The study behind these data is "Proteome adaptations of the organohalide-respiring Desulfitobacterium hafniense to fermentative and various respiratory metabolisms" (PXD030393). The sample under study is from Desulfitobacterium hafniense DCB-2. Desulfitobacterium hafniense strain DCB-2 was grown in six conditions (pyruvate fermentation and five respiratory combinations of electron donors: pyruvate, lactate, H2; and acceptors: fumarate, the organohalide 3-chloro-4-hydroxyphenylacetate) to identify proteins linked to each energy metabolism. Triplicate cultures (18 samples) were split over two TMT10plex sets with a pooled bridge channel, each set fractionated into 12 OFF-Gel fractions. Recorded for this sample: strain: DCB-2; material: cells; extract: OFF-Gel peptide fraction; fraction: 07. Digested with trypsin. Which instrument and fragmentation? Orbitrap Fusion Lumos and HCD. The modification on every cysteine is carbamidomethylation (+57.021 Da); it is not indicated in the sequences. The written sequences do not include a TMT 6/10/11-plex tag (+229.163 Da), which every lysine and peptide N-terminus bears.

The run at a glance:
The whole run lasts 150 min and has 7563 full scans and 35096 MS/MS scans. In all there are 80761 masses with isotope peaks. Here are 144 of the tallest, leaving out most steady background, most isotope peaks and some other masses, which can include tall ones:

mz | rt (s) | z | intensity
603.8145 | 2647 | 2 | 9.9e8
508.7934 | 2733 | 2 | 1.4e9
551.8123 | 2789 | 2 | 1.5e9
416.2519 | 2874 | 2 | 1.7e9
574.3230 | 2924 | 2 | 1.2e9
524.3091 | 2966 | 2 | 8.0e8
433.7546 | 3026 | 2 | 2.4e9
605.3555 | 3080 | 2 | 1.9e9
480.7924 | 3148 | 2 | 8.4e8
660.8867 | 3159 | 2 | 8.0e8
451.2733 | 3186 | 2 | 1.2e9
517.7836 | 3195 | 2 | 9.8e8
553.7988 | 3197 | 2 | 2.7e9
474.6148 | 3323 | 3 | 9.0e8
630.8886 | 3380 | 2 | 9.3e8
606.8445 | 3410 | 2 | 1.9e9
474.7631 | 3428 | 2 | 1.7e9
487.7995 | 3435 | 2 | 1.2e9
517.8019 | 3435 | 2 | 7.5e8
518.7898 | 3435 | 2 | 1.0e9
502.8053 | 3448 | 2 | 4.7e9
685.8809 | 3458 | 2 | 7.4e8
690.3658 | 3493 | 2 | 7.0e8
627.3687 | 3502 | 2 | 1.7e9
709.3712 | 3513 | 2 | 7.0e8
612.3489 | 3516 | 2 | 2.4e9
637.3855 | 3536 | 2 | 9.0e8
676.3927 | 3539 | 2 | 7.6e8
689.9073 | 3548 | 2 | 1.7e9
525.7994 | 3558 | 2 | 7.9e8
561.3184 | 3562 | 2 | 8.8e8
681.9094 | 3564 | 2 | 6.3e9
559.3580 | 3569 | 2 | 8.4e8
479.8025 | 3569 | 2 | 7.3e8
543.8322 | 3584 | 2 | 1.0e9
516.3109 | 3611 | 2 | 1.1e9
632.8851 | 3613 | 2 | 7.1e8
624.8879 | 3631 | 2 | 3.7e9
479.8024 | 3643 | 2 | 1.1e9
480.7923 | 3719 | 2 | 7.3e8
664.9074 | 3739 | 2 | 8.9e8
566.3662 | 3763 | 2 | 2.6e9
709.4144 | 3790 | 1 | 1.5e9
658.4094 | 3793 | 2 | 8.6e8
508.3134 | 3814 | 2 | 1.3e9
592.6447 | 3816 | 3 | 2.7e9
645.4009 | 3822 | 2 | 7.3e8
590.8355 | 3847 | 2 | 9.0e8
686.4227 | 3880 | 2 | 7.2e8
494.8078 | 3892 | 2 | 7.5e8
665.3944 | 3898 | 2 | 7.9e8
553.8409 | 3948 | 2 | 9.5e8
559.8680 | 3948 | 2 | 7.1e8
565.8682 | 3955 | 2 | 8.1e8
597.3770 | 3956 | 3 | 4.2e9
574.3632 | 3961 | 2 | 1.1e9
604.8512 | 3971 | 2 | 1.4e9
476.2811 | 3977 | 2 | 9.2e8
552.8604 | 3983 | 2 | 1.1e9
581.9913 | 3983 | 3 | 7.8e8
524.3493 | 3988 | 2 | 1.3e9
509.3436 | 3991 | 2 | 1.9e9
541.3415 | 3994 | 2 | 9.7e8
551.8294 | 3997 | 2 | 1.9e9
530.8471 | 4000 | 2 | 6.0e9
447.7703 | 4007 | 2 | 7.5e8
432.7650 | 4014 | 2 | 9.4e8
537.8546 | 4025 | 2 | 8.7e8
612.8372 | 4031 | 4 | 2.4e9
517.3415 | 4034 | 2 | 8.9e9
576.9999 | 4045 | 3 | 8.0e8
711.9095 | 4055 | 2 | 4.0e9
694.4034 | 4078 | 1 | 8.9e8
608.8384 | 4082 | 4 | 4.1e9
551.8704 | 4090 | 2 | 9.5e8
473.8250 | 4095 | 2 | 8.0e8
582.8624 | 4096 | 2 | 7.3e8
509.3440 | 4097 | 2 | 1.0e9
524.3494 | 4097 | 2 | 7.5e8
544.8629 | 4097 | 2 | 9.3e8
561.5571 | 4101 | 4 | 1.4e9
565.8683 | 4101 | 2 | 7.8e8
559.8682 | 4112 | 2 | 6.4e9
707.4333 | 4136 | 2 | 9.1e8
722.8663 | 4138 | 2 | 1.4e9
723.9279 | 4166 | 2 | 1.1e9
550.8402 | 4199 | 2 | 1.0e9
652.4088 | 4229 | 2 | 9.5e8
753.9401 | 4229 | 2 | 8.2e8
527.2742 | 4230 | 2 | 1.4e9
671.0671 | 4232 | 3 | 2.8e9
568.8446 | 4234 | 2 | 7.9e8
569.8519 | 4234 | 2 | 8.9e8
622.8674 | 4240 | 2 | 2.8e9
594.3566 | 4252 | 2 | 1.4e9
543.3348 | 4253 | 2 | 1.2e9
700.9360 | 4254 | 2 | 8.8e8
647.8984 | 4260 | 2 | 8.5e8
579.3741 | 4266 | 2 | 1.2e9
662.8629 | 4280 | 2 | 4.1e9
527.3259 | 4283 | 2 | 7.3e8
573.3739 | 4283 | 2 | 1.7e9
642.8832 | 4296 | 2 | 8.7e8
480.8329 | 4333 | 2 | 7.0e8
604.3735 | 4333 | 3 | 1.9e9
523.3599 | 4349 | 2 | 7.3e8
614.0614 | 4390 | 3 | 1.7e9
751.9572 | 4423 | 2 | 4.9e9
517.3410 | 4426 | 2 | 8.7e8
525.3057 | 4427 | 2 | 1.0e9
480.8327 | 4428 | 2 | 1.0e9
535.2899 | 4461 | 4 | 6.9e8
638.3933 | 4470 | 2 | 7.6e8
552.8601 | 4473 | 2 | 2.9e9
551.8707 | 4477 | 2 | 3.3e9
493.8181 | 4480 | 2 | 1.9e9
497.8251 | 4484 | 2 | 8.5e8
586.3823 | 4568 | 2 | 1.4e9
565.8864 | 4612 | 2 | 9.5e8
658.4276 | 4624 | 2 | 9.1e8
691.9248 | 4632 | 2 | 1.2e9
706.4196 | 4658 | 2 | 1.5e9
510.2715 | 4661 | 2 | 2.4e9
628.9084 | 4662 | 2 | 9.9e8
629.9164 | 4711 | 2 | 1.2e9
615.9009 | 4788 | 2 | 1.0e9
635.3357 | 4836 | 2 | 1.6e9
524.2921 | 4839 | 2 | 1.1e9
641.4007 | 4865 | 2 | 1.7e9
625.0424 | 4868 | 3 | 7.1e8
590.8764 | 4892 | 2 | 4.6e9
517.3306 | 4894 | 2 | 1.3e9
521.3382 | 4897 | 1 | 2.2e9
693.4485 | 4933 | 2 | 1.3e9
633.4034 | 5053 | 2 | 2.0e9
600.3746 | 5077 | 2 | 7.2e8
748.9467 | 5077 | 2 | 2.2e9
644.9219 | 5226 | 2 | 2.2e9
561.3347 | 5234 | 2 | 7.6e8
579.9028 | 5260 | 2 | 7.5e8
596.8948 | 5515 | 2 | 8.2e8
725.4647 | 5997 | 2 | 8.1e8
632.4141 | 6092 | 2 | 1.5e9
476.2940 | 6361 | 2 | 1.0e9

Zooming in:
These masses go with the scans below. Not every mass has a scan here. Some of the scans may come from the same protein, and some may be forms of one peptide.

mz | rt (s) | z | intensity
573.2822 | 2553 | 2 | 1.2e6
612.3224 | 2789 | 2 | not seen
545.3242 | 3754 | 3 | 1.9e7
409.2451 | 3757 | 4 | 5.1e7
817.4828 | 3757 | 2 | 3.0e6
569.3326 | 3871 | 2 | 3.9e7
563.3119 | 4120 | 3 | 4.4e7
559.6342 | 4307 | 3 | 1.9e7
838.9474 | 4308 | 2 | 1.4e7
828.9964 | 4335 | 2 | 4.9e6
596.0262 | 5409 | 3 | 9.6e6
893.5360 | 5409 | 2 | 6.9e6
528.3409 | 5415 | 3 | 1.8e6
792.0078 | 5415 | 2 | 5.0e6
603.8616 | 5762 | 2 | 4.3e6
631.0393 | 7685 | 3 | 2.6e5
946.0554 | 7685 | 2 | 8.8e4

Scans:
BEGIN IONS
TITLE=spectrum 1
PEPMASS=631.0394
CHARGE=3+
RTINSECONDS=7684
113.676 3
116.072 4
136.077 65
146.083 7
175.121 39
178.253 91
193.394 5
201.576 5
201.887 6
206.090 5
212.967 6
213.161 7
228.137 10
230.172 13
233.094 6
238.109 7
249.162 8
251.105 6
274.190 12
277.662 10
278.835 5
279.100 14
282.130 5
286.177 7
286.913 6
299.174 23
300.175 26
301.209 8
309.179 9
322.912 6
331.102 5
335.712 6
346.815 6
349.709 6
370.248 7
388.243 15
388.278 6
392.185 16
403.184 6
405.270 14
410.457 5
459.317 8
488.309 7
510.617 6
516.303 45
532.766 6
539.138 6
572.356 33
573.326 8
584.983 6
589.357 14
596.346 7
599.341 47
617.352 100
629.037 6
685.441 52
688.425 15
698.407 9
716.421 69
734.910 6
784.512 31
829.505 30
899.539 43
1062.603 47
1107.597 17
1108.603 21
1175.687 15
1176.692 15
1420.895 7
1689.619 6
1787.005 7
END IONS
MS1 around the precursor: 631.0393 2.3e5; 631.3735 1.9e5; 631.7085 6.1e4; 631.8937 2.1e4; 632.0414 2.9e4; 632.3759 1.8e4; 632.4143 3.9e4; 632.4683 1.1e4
Peak identities:
136.077,imm(Y)
175.121,y1
213.161,internal VL
228.137,internal LN
230.172,whole tag
251.105,internal YD-CO
274.190,y2
279.100,internal YD
299.174,internal LNA
301.209,b1
370.248,y3-NH3
388.243,b2
392.185,internal LYD
488.309,a3
516.303,b3
572.356,y5
589.357,a4
599.341,b4-H2O
617.352,b4
685.441,y6
688.425,a5
698.407,b5-H2O
716.421,b5
784.512,y7
829.505,b6
899.539,y8
1062.603,y9
1107.597,b8
1108.603,b8 iso1
1175.687,y10
1176.692,y10 iso1
What it could be:
* ASQTVLYDVLNALVR, 99%

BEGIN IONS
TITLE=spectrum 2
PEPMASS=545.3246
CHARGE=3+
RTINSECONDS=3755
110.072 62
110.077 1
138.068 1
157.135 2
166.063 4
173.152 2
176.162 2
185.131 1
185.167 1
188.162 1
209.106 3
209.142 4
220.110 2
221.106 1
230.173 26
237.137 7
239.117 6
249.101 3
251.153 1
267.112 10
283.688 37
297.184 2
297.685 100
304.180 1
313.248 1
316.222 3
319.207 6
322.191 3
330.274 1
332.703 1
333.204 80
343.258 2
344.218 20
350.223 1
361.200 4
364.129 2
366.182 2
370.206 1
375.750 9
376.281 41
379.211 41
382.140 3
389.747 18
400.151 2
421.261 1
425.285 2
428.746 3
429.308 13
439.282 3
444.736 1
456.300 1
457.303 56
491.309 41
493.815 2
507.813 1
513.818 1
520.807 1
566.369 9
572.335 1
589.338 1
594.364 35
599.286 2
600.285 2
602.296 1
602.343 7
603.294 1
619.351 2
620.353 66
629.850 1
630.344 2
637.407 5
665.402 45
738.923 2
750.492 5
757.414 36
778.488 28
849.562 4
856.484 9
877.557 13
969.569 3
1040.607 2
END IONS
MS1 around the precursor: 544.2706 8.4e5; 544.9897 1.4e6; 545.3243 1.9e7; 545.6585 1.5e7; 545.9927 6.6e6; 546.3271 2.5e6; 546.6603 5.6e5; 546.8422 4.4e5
Peak identities:
110.072,imm(H)
157.135,internal AL-CO
185.131,internal AL
209.106,internal HA
209.142,internal VH-CO
230.173,whole tag
237.137,internal VH
239.117,internal HE-CO
249.101,internal HE-H2O
251.153,internal LH
267.112,internal HE
297.685,b3 2+
316.222,a1
322.191,internal LHA
333.204,b4 2+
344.218,b1
350.223,internal LVH
364.129,internal HED-H2O
366.182,internal VHE
370.206,y4-H2O 2+
376.281,y1
379.211,y4 2+
382.140,internal HED
389.747,b5 2+
421.261,internal HALV
428.746,y5 2+
429.308,a2
439.282,b6 2+
457.303,b2
491.309,y2
507.813,b7 2+
520.807,y7 2+
566.369,a3
572.335,b8 2+
589.338,y8 2+
594.364,b3
602.343,y3-H2O
620.353,y3
629.850,b9 2+
637.407,a4
665.402,b4
750.492,a5
757.414,y4
778.488,b5
849.562,a6
856.484,y5
877.557,b6
969.569,y6
1040.607,y7
What it could be:
* NLHALVHEDK, 99%

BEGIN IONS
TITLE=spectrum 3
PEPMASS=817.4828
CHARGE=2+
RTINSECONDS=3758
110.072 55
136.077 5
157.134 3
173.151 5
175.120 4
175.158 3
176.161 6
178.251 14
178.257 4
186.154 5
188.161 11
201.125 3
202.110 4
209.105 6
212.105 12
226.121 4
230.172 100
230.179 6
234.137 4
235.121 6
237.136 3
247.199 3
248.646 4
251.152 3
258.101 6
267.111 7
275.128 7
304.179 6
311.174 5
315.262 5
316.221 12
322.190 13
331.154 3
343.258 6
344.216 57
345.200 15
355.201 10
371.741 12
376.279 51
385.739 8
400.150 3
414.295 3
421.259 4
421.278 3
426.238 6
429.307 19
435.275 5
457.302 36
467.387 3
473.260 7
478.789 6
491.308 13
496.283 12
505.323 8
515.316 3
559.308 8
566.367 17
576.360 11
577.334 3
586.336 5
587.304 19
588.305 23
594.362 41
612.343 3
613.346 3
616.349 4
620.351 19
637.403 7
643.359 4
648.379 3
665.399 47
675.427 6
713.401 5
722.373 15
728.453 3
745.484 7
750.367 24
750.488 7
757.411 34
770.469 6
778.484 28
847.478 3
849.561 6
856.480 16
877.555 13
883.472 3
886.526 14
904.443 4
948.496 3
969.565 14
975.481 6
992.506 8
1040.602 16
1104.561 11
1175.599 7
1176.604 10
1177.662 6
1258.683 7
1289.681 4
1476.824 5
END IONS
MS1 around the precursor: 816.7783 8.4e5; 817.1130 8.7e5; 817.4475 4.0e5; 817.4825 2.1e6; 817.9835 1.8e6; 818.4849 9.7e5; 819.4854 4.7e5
Same neutral mass as scan 2, in a different charge state and at about the same time. Shared peaks include scan 2's b6, y1, y2, y3, y4, y5, y6 and y7.
Peak identities:
110.072,imm(H)
209.105,internal HA
230.172,whole tag
237.136,internal VH
251.152,internal LH
267.111,internal HE
316.221,a1
322.190,internal LHA
344.216,b1
376.279,y1
421.259,internal HALV
429.307,a2
435.275,internal LHAL
457.302,b2
491.308,y2
566.367,a3
577.334,b3-NH3
594.362,b3
620.351,y3
637.403,a4
648.379,b4-NH3
665.399,b4
750.488,a5
757.411,y4
778.484,b5
849.561,a6
856.480,y5
877.555,b6
969.565,y6
1040.602,y7
1177.662,y8
1258.683,b9
What it could be:
* NLHALVHEDK, 99%

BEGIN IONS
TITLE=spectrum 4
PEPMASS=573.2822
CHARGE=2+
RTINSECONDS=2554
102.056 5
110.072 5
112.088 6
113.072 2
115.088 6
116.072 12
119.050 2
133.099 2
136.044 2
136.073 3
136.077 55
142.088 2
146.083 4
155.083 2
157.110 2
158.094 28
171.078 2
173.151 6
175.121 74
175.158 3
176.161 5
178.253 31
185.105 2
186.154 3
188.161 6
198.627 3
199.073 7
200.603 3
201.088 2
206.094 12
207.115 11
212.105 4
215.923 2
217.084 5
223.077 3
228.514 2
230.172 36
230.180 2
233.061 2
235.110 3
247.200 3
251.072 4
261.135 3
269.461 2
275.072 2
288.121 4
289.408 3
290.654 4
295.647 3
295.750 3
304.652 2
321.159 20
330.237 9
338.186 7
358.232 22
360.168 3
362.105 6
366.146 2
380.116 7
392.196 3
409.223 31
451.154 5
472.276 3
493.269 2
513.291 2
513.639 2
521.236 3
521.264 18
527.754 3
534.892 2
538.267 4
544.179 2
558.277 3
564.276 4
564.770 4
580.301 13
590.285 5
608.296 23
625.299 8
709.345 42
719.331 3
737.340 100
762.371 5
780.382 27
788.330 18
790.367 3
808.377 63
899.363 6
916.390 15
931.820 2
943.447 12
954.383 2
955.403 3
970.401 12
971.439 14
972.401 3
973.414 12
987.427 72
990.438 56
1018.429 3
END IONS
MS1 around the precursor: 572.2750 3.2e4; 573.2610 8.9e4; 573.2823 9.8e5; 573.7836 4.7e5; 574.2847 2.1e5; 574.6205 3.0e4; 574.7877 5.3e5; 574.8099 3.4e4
Peak identities:
102.056,imm(E)
112.088,imm(R-NH3)
136.077,imm(Y)
157.110,y1-H2O
158.094,y1-NH3
175.121,y1
199.073,internal SE-H2O
201.088,internal EA
207.115,internal AY-CO
217.084,internal SE
223.077,internal M(diox)S-CO
230.172,whole tag
233.061,internal M(diox)S-H2O
235.110,internal AY
251.072,internal M(diox)S
288.121,internal SEA
321.159,y2-NH3
330.237,a1
338.186,y2
358.232,b1
362.105,internal M(diox)SE-H2O
380.116,internal M(diox)SE
392.196,y3-NH3
409.223,y3
451.154,internal M(diox)SEA
493.269,a2
521.236,y4-NH3
521.264,b2
538.267,y4
564.276,p-H2O 2+
564.770,p-NH3 2+
580.301,a3
590.285,b3-H2O
608.296,b3
625.299,y5
709.345,a4
719.331,b4-H2O
737.340,b4
780.382,a5
788.330,y6
790.367,b5-H2O
808.377,b5
943.447,a6
971.439,b6
What it could be:
* QM(diox)SEAYR, 90%

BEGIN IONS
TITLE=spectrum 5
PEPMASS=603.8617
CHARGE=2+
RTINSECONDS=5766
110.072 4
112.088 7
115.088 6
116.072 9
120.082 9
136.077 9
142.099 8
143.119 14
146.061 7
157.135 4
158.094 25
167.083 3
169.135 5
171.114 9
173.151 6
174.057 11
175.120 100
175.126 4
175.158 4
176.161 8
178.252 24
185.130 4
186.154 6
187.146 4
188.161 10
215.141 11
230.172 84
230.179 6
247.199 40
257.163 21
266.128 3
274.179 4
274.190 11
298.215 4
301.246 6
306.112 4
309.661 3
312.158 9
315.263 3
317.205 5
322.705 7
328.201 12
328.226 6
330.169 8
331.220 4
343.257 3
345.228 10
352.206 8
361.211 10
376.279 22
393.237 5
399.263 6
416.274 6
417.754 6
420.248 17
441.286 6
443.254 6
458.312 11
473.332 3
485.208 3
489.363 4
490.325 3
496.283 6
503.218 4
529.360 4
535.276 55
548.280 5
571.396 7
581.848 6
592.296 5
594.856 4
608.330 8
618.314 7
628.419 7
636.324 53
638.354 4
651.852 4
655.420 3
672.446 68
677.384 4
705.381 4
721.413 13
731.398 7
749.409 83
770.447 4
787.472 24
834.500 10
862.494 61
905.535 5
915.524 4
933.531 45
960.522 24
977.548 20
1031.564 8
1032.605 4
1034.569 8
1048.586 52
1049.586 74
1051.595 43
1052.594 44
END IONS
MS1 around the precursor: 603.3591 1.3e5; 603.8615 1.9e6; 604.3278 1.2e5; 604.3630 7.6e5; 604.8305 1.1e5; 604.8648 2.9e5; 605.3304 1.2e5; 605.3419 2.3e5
Peak identities:
112.088,imm(R-NH3)
143.119,internal AV-CO
157.135,internal LA-CO
158.094,y1-NH3
171.114,internal AV
175.120,y1
185.130,internal LA
187.146,internal TL-CO
215.141,internal TL
230.172,whole tag
257.163,y2-NH3
274.190,y2
298.215,internal LLA
312.158,internal DTL-H2O
328.201,y3-NH3
328.226,internal TLL
330.169,internal DTL
345.228,y3
399.263,internal TLLA
420.248,b1
441.286,y4-NH3
443.254,internal DTLL
458.312,y4
535.276,b2
571.396,y5
594.856,p-H2O 2+
608.330,a3
618.314,b3-H2O
636.324,b3
655.420,y6-NH3
672.446,y6
721.413,a4
731.398,b4-H2O
749.409,b4
770.447,y7-NH3
787.472,y7
834.500,a5
862.494,b5
905.535,a6
915.524,b6-H2O
933.531,b6
1032.605,b7
What it could be:
* W(kyn)DTLLAVR, 90%

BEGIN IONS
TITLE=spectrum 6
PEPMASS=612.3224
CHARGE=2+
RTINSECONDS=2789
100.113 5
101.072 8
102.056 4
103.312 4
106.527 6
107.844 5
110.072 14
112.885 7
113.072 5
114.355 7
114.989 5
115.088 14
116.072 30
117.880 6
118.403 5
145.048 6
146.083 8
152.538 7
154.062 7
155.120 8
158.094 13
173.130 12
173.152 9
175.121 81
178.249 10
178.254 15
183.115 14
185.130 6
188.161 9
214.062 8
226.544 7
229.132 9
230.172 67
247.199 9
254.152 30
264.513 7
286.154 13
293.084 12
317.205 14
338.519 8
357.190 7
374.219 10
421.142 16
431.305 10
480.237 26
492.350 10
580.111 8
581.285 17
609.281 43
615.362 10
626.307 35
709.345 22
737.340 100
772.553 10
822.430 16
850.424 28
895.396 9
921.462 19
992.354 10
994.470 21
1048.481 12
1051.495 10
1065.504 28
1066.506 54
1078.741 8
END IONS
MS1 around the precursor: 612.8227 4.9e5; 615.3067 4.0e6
Peak identities:
101.072,imm(Q)
102.056,imm(E)
158.094,y1-NH3
175.121,y1
230.172,whole tag
286.154,y2-NH3
317.205,b1
357.190,y3-NH3
374.219,y3
421.142,internal M(diox)EQ
480.237,b2
581.285,a3
609.281,b3
615.362,y5
709.345,a4
737.340,b4
822.430,a5
850.424,b5
921.462,b6
What it could be:
* SM(diox)EQIAQR, 90%

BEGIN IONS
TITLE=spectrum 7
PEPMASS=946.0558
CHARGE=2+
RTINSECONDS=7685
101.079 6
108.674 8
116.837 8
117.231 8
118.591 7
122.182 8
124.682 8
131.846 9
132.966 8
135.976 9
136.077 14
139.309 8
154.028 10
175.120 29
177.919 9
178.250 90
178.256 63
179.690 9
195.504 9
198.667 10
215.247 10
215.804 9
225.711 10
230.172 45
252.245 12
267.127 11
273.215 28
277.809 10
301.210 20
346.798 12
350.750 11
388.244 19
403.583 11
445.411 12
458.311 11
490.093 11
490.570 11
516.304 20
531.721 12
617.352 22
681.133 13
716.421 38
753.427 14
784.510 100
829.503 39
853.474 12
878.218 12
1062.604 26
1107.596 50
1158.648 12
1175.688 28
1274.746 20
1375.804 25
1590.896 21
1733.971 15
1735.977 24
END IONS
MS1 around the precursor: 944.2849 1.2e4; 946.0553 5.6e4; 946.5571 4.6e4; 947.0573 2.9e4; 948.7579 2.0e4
The same neutral mass as scan 1, in a different charge state and at about the same time. Shared peaks include scan 1's b4, b5, b6, b8, y1, y7, y9 and y10.
Peak identities:
136.077,imm(Y)
175.120,y1
230.172,whole tag
273.215,a1
301.210,b1
388.244,b2
458.311,y4
516.304,b3
617.352,b4
716.421,b5
784.510,y7
829.503,b6
1062.604,y9
1107.596,b8
1175.688,y10
1274.746,y11
1375.804,y12
1590.896,y14
What it could be:
* ASQTVLYDVLNALVR, 99%

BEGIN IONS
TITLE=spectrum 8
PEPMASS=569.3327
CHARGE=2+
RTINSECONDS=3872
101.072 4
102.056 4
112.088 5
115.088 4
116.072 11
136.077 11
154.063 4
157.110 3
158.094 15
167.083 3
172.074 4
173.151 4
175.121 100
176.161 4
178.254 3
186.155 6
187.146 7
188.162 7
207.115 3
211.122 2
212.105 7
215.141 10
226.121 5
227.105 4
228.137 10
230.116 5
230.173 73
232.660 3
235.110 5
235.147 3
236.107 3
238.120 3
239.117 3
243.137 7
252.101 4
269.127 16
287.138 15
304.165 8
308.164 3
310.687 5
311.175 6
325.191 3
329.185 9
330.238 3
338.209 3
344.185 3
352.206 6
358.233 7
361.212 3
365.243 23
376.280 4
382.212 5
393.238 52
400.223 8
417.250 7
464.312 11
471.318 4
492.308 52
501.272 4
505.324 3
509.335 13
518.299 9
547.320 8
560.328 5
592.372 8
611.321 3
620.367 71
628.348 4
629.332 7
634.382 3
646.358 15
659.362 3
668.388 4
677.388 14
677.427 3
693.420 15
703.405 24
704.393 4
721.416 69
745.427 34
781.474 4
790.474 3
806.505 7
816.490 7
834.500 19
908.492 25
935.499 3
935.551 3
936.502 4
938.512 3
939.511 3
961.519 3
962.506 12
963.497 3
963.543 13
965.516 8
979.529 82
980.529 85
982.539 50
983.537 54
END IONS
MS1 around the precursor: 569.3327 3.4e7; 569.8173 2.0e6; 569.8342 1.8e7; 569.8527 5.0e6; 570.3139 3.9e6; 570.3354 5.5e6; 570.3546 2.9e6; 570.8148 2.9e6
Peak identities:
101.072,imm(Q)
102.056,imm(E)
112.088,imm(R-NH3)
136.077,imm(Y)
157.110,y1-H2O
158.094,y1-NH3
175.121,y1
187.146,internal TL-CO
212.105,internal QT-H2O
215.141,internal TL
228.137,internal VQ
230.116,internal QT
230.173,whole tag
243.137,internal LE
287.138,y2-NH3
304.165,y2
311.175,internal VQT-H2O
329.185,internal VQT
344.185,internal TLE
365.243,a1
393.238,b1
400.223,y3-NH3
417.250,y3
464.312,a2
492.308,b2
501.272,y4-NH3
518.299,y4
560.328,p-H2O 2+
592.372,a3
620.367,b3
628.348,y5-H2O
629.332,y5-NH3
646.358,y5
693.420,a4
703.405,b4-H2O
704.393,b4-NH3
721.416,b4
745.427,y6
806.505,a5
816.490,b5-H2O
834.500,b5
935.551,a6
963.543,b6
What it could be:
* YVQTLER, 99%

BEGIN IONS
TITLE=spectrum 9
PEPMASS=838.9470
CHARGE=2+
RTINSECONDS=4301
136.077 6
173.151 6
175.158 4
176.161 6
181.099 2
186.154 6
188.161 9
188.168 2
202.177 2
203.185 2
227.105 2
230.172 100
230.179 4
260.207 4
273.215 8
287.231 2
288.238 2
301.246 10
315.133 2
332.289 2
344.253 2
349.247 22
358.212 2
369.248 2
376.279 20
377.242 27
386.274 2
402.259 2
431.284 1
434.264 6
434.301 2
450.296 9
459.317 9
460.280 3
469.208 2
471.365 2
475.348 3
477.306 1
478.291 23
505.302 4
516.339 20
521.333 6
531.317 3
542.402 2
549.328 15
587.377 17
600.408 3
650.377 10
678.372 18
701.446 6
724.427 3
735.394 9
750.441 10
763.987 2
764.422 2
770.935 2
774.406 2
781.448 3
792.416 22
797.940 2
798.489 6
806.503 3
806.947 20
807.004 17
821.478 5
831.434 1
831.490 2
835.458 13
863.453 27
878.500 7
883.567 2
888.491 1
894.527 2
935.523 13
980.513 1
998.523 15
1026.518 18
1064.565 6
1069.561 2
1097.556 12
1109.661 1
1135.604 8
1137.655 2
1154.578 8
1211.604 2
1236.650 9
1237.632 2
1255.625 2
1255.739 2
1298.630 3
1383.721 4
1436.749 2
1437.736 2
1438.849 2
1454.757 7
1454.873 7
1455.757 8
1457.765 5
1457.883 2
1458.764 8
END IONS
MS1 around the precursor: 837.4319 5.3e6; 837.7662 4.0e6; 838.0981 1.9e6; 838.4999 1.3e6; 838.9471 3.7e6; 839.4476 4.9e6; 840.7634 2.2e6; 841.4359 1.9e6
Peak identities:
136.077,imm(Y)
230.172,whole tag
315.133,internal AEGG
349.247,a1
376.279,y1
377.242,b1
450.296,a2
459.317,y2-CH4SO
460.280,b2-H2O
478.291,b2
505.302,y2-H2O
516.339,y3-CH4SO
521.333,a3
531.317,b3-H2O
549.328,b3
587.377,y4-CH4SO
650.377,a4
678.372,b4
735.394,b5
750.441,y5-CH4SO
764.422,a6
774.406,b6-H2O
792.416,b6
806.947,p-CH4SO 2+
821.478,y6-CH4SO
835.458,a7
863.453,b7
878.500,y7-CH4SO
935.523,y8-CH4SO
998.523,a8
1026.518,b8
1064.565,y9-CH4SO
1069.561,a9
1097.556,b9
1135.604,y10-CH4SO
1154.578,b10
1236.650,y11-CH4SO
What it could be:
* FTAEGGAYAGM(ox)K, 99%

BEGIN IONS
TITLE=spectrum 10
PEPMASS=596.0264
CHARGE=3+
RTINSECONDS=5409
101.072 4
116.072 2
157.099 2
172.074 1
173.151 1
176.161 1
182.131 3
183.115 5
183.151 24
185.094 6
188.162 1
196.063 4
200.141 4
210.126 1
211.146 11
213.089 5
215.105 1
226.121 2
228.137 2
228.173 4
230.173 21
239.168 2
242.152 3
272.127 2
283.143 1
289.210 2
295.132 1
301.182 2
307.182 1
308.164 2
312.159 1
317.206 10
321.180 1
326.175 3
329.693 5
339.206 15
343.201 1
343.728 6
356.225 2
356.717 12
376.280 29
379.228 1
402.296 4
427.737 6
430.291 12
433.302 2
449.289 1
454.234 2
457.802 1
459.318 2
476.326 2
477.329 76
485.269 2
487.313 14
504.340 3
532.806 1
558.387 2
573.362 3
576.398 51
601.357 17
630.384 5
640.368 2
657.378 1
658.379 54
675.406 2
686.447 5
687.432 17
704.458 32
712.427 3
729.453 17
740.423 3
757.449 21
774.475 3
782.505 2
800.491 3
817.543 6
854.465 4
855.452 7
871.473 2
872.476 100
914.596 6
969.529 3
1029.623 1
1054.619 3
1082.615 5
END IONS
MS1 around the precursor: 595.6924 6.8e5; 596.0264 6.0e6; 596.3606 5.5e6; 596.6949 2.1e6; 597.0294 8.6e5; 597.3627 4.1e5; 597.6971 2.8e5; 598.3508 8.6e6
Peak identities:
101.072,imm(Q)
157.099,internal GV
172.074,internal GN
183.151,internal PL-CO
185.094,internal DP-CO
200.141,internal QV-CO
211.146,internal PL
213.089,internal DP
215.105,internal VD
228.137,internal QV
230.173,whole tag
239.168,y2 2+
242.152,internal LQ
272.127,internal GVD
289.210,a1
312.159,internal VDP
317.206,b1
326.175,internal DPL
339.206,internal PLQ
343.728,y4-H2O 2+
376.280,y1
402.296,a2
430.291,b2
449.289,y6-NH3 2+
454.234,internal DPLQ
457.802,y6 2+
459.318,a3
477.329,y2
487.313,b3
558.387,y3-H2O
573.362,a4
576.398,y3
601.357,b4
630.384,a5
640.368,b5-H2O
658.379,b5
686.447,y4-H2O
687.432,y4-NH3
704.458,y4
729.453,a6
740.423,b6-NH3
757.449,b6
817.543,y5
854.465,b7-H2O
855.452,b7-NH3
872.476,b7
914.596,y6
969.529,b8
1029.623,y7
1054.619,a9
1082.615,b9
What it could be:
* SLGNGVDPLQVTK, 99%

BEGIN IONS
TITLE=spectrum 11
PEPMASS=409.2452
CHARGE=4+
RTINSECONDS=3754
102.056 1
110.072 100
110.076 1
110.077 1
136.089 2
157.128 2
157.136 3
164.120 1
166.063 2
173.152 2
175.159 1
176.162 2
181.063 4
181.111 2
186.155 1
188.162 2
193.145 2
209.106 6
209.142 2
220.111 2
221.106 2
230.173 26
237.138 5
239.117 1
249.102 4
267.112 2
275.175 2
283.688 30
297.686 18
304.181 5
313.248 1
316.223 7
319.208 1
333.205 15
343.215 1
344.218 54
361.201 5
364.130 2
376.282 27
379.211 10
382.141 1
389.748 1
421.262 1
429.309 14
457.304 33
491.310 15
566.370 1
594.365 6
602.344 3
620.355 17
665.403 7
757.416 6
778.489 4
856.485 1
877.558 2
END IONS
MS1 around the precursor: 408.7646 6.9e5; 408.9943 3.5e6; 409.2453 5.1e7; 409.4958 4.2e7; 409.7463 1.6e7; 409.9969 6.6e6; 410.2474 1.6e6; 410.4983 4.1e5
The same neutral mass as scan 2, at another charge and at about the same time. Shared peaks include that scan's b5 2+, b6, y1, y2, y3, y4, y4 2+ and y5.
Peak identities:
102.056,imm(E)
110.072,imm(H)
181.111,internal HA-CO
209.106,internal HA
209.142,internal VH-CO
230.173,whole tag
237.138,internal VH
239.117,internal HE-CO
249.102,internal HE-H2O
267.112,internal HE
297.686,b3 2+
316.223,a1
333.205,b4 2+
344.218,b1
364.130,internal HED-H2O
376.282,y1
379.211,y4 2+
382.141,internal HED
389.748,b5 2+
421.262,internal HALV
429.309,a2
457.304,b2
491.310,y2
566.370,a3
594.365,b3
602.344,y3-H2O
620.355,y3
665.403,b4
757.416,y4
778.489,b5
856.485,y5
877.558,b6
What it could be:
* NLHALVHEDK, 99%

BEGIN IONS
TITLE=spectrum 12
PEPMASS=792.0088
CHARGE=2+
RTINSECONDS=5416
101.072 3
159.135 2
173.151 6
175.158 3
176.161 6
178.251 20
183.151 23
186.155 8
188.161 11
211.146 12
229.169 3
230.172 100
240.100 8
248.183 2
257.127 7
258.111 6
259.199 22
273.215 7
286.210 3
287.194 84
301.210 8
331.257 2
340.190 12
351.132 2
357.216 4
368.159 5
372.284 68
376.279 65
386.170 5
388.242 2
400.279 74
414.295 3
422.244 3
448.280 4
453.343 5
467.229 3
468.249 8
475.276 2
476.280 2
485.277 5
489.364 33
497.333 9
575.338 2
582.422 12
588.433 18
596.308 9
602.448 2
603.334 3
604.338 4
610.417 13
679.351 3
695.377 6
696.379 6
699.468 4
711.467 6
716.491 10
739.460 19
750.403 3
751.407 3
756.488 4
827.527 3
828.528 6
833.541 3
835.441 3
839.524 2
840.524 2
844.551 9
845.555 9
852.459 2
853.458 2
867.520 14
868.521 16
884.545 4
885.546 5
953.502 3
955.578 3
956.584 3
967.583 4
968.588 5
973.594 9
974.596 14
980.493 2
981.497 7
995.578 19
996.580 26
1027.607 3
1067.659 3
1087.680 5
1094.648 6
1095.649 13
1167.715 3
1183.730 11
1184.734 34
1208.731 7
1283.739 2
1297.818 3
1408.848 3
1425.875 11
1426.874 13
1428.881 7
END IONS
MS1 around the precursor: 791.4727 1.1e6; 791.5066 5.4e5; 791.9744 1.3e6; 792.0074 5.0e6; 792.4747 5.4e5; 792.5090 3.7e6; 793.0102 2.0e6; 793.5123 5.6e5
Peak identities:
101.072,imm(Q)
183.151,internal LP-CO
211.146,internal LP
230.172,whole tag
240.100,internal EQ-H2O
257.127,internal QQ
258.111,internal EQ
259.199,a1
287.194,b1
340.190,internal PIE
368.159,internal EQQ-H2O
372.284,a2
376.279,y1
386.170,internal EQQ
400.279,b2
468.249,internal PIEQ
489.364,y2
497.333,b3
582.422,a4
588.433,y3
596.308,internal PIEQQ
610.417,b4
695.377,internal PIEQQV
699.468,y4-NH3
711.467,a5
716.491,y4
739.460,b5
827.527,y5-NH3
839.524,a6
840.524,a6 iso1
844.551,y5
845.555,y5 iso1
867.520,b6
868.521,b6 iso1
955.578,y6-H2O
956.584,y6-H2O iso1
967.583,a7
973.594,y6
995.578,b7
1094.648,b8
1183.730,y8
What it could be:
* GLPIEQQVIK, 99%

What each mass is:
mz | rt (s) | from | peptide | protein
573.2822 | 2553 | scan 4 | QM(diox)SEAYR | ileS
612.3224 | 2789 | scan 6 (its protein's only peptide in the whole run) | SM(diox)EQIAQR | GCN5-related N-acetyltransferase (B8G1L1) (rests on one peptide)
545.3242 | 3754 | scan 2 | NLHALVHEDK | ileS
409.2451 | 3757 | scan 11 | NLHALVHEDK | ileS
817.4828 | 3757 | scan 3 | NLHALVHEDK | ileS
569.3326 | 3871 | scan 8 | YVQTLER | Glycerol operon regulatory protein (B8FVI9)
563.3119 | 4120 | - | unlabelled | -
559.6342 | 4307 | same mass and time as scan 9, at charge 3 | FTAEGGAYAGM(ox)K | ileS
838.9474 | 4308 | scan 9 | FTAEGGAYAGM(ox)K | ileS
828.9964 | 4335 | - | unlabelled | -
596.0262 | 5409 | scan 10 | SLGNGVDPLQVTK | ileS
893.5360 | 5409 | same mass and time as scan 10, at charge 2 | SLGNGVDPLQVTK | ileS
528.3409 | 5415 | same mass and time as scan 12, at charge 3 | GLPIEQQVIK | ileS
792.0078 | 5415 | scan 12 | GLPIEQQVIK | ileS
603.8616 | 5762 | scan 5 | W(kyn)DTLLAVR | ileS
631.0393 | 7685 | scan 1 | ASQTVLYDVLNALVR | ileS
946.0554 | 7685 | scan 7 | ASQTVLYDVLNALVR | ileS

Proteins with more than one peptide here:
- Scans 1, 2, 3, 4, 5, 7, 9, 10, 11 and 12: 7 peptides of Isoleucine--tRNA ligase (ileS, B8FT35). These scans cover residues 98-107, 354-365, 379-388, 598-610, 639-645, 739-753 and 800-807 of its 922 residues.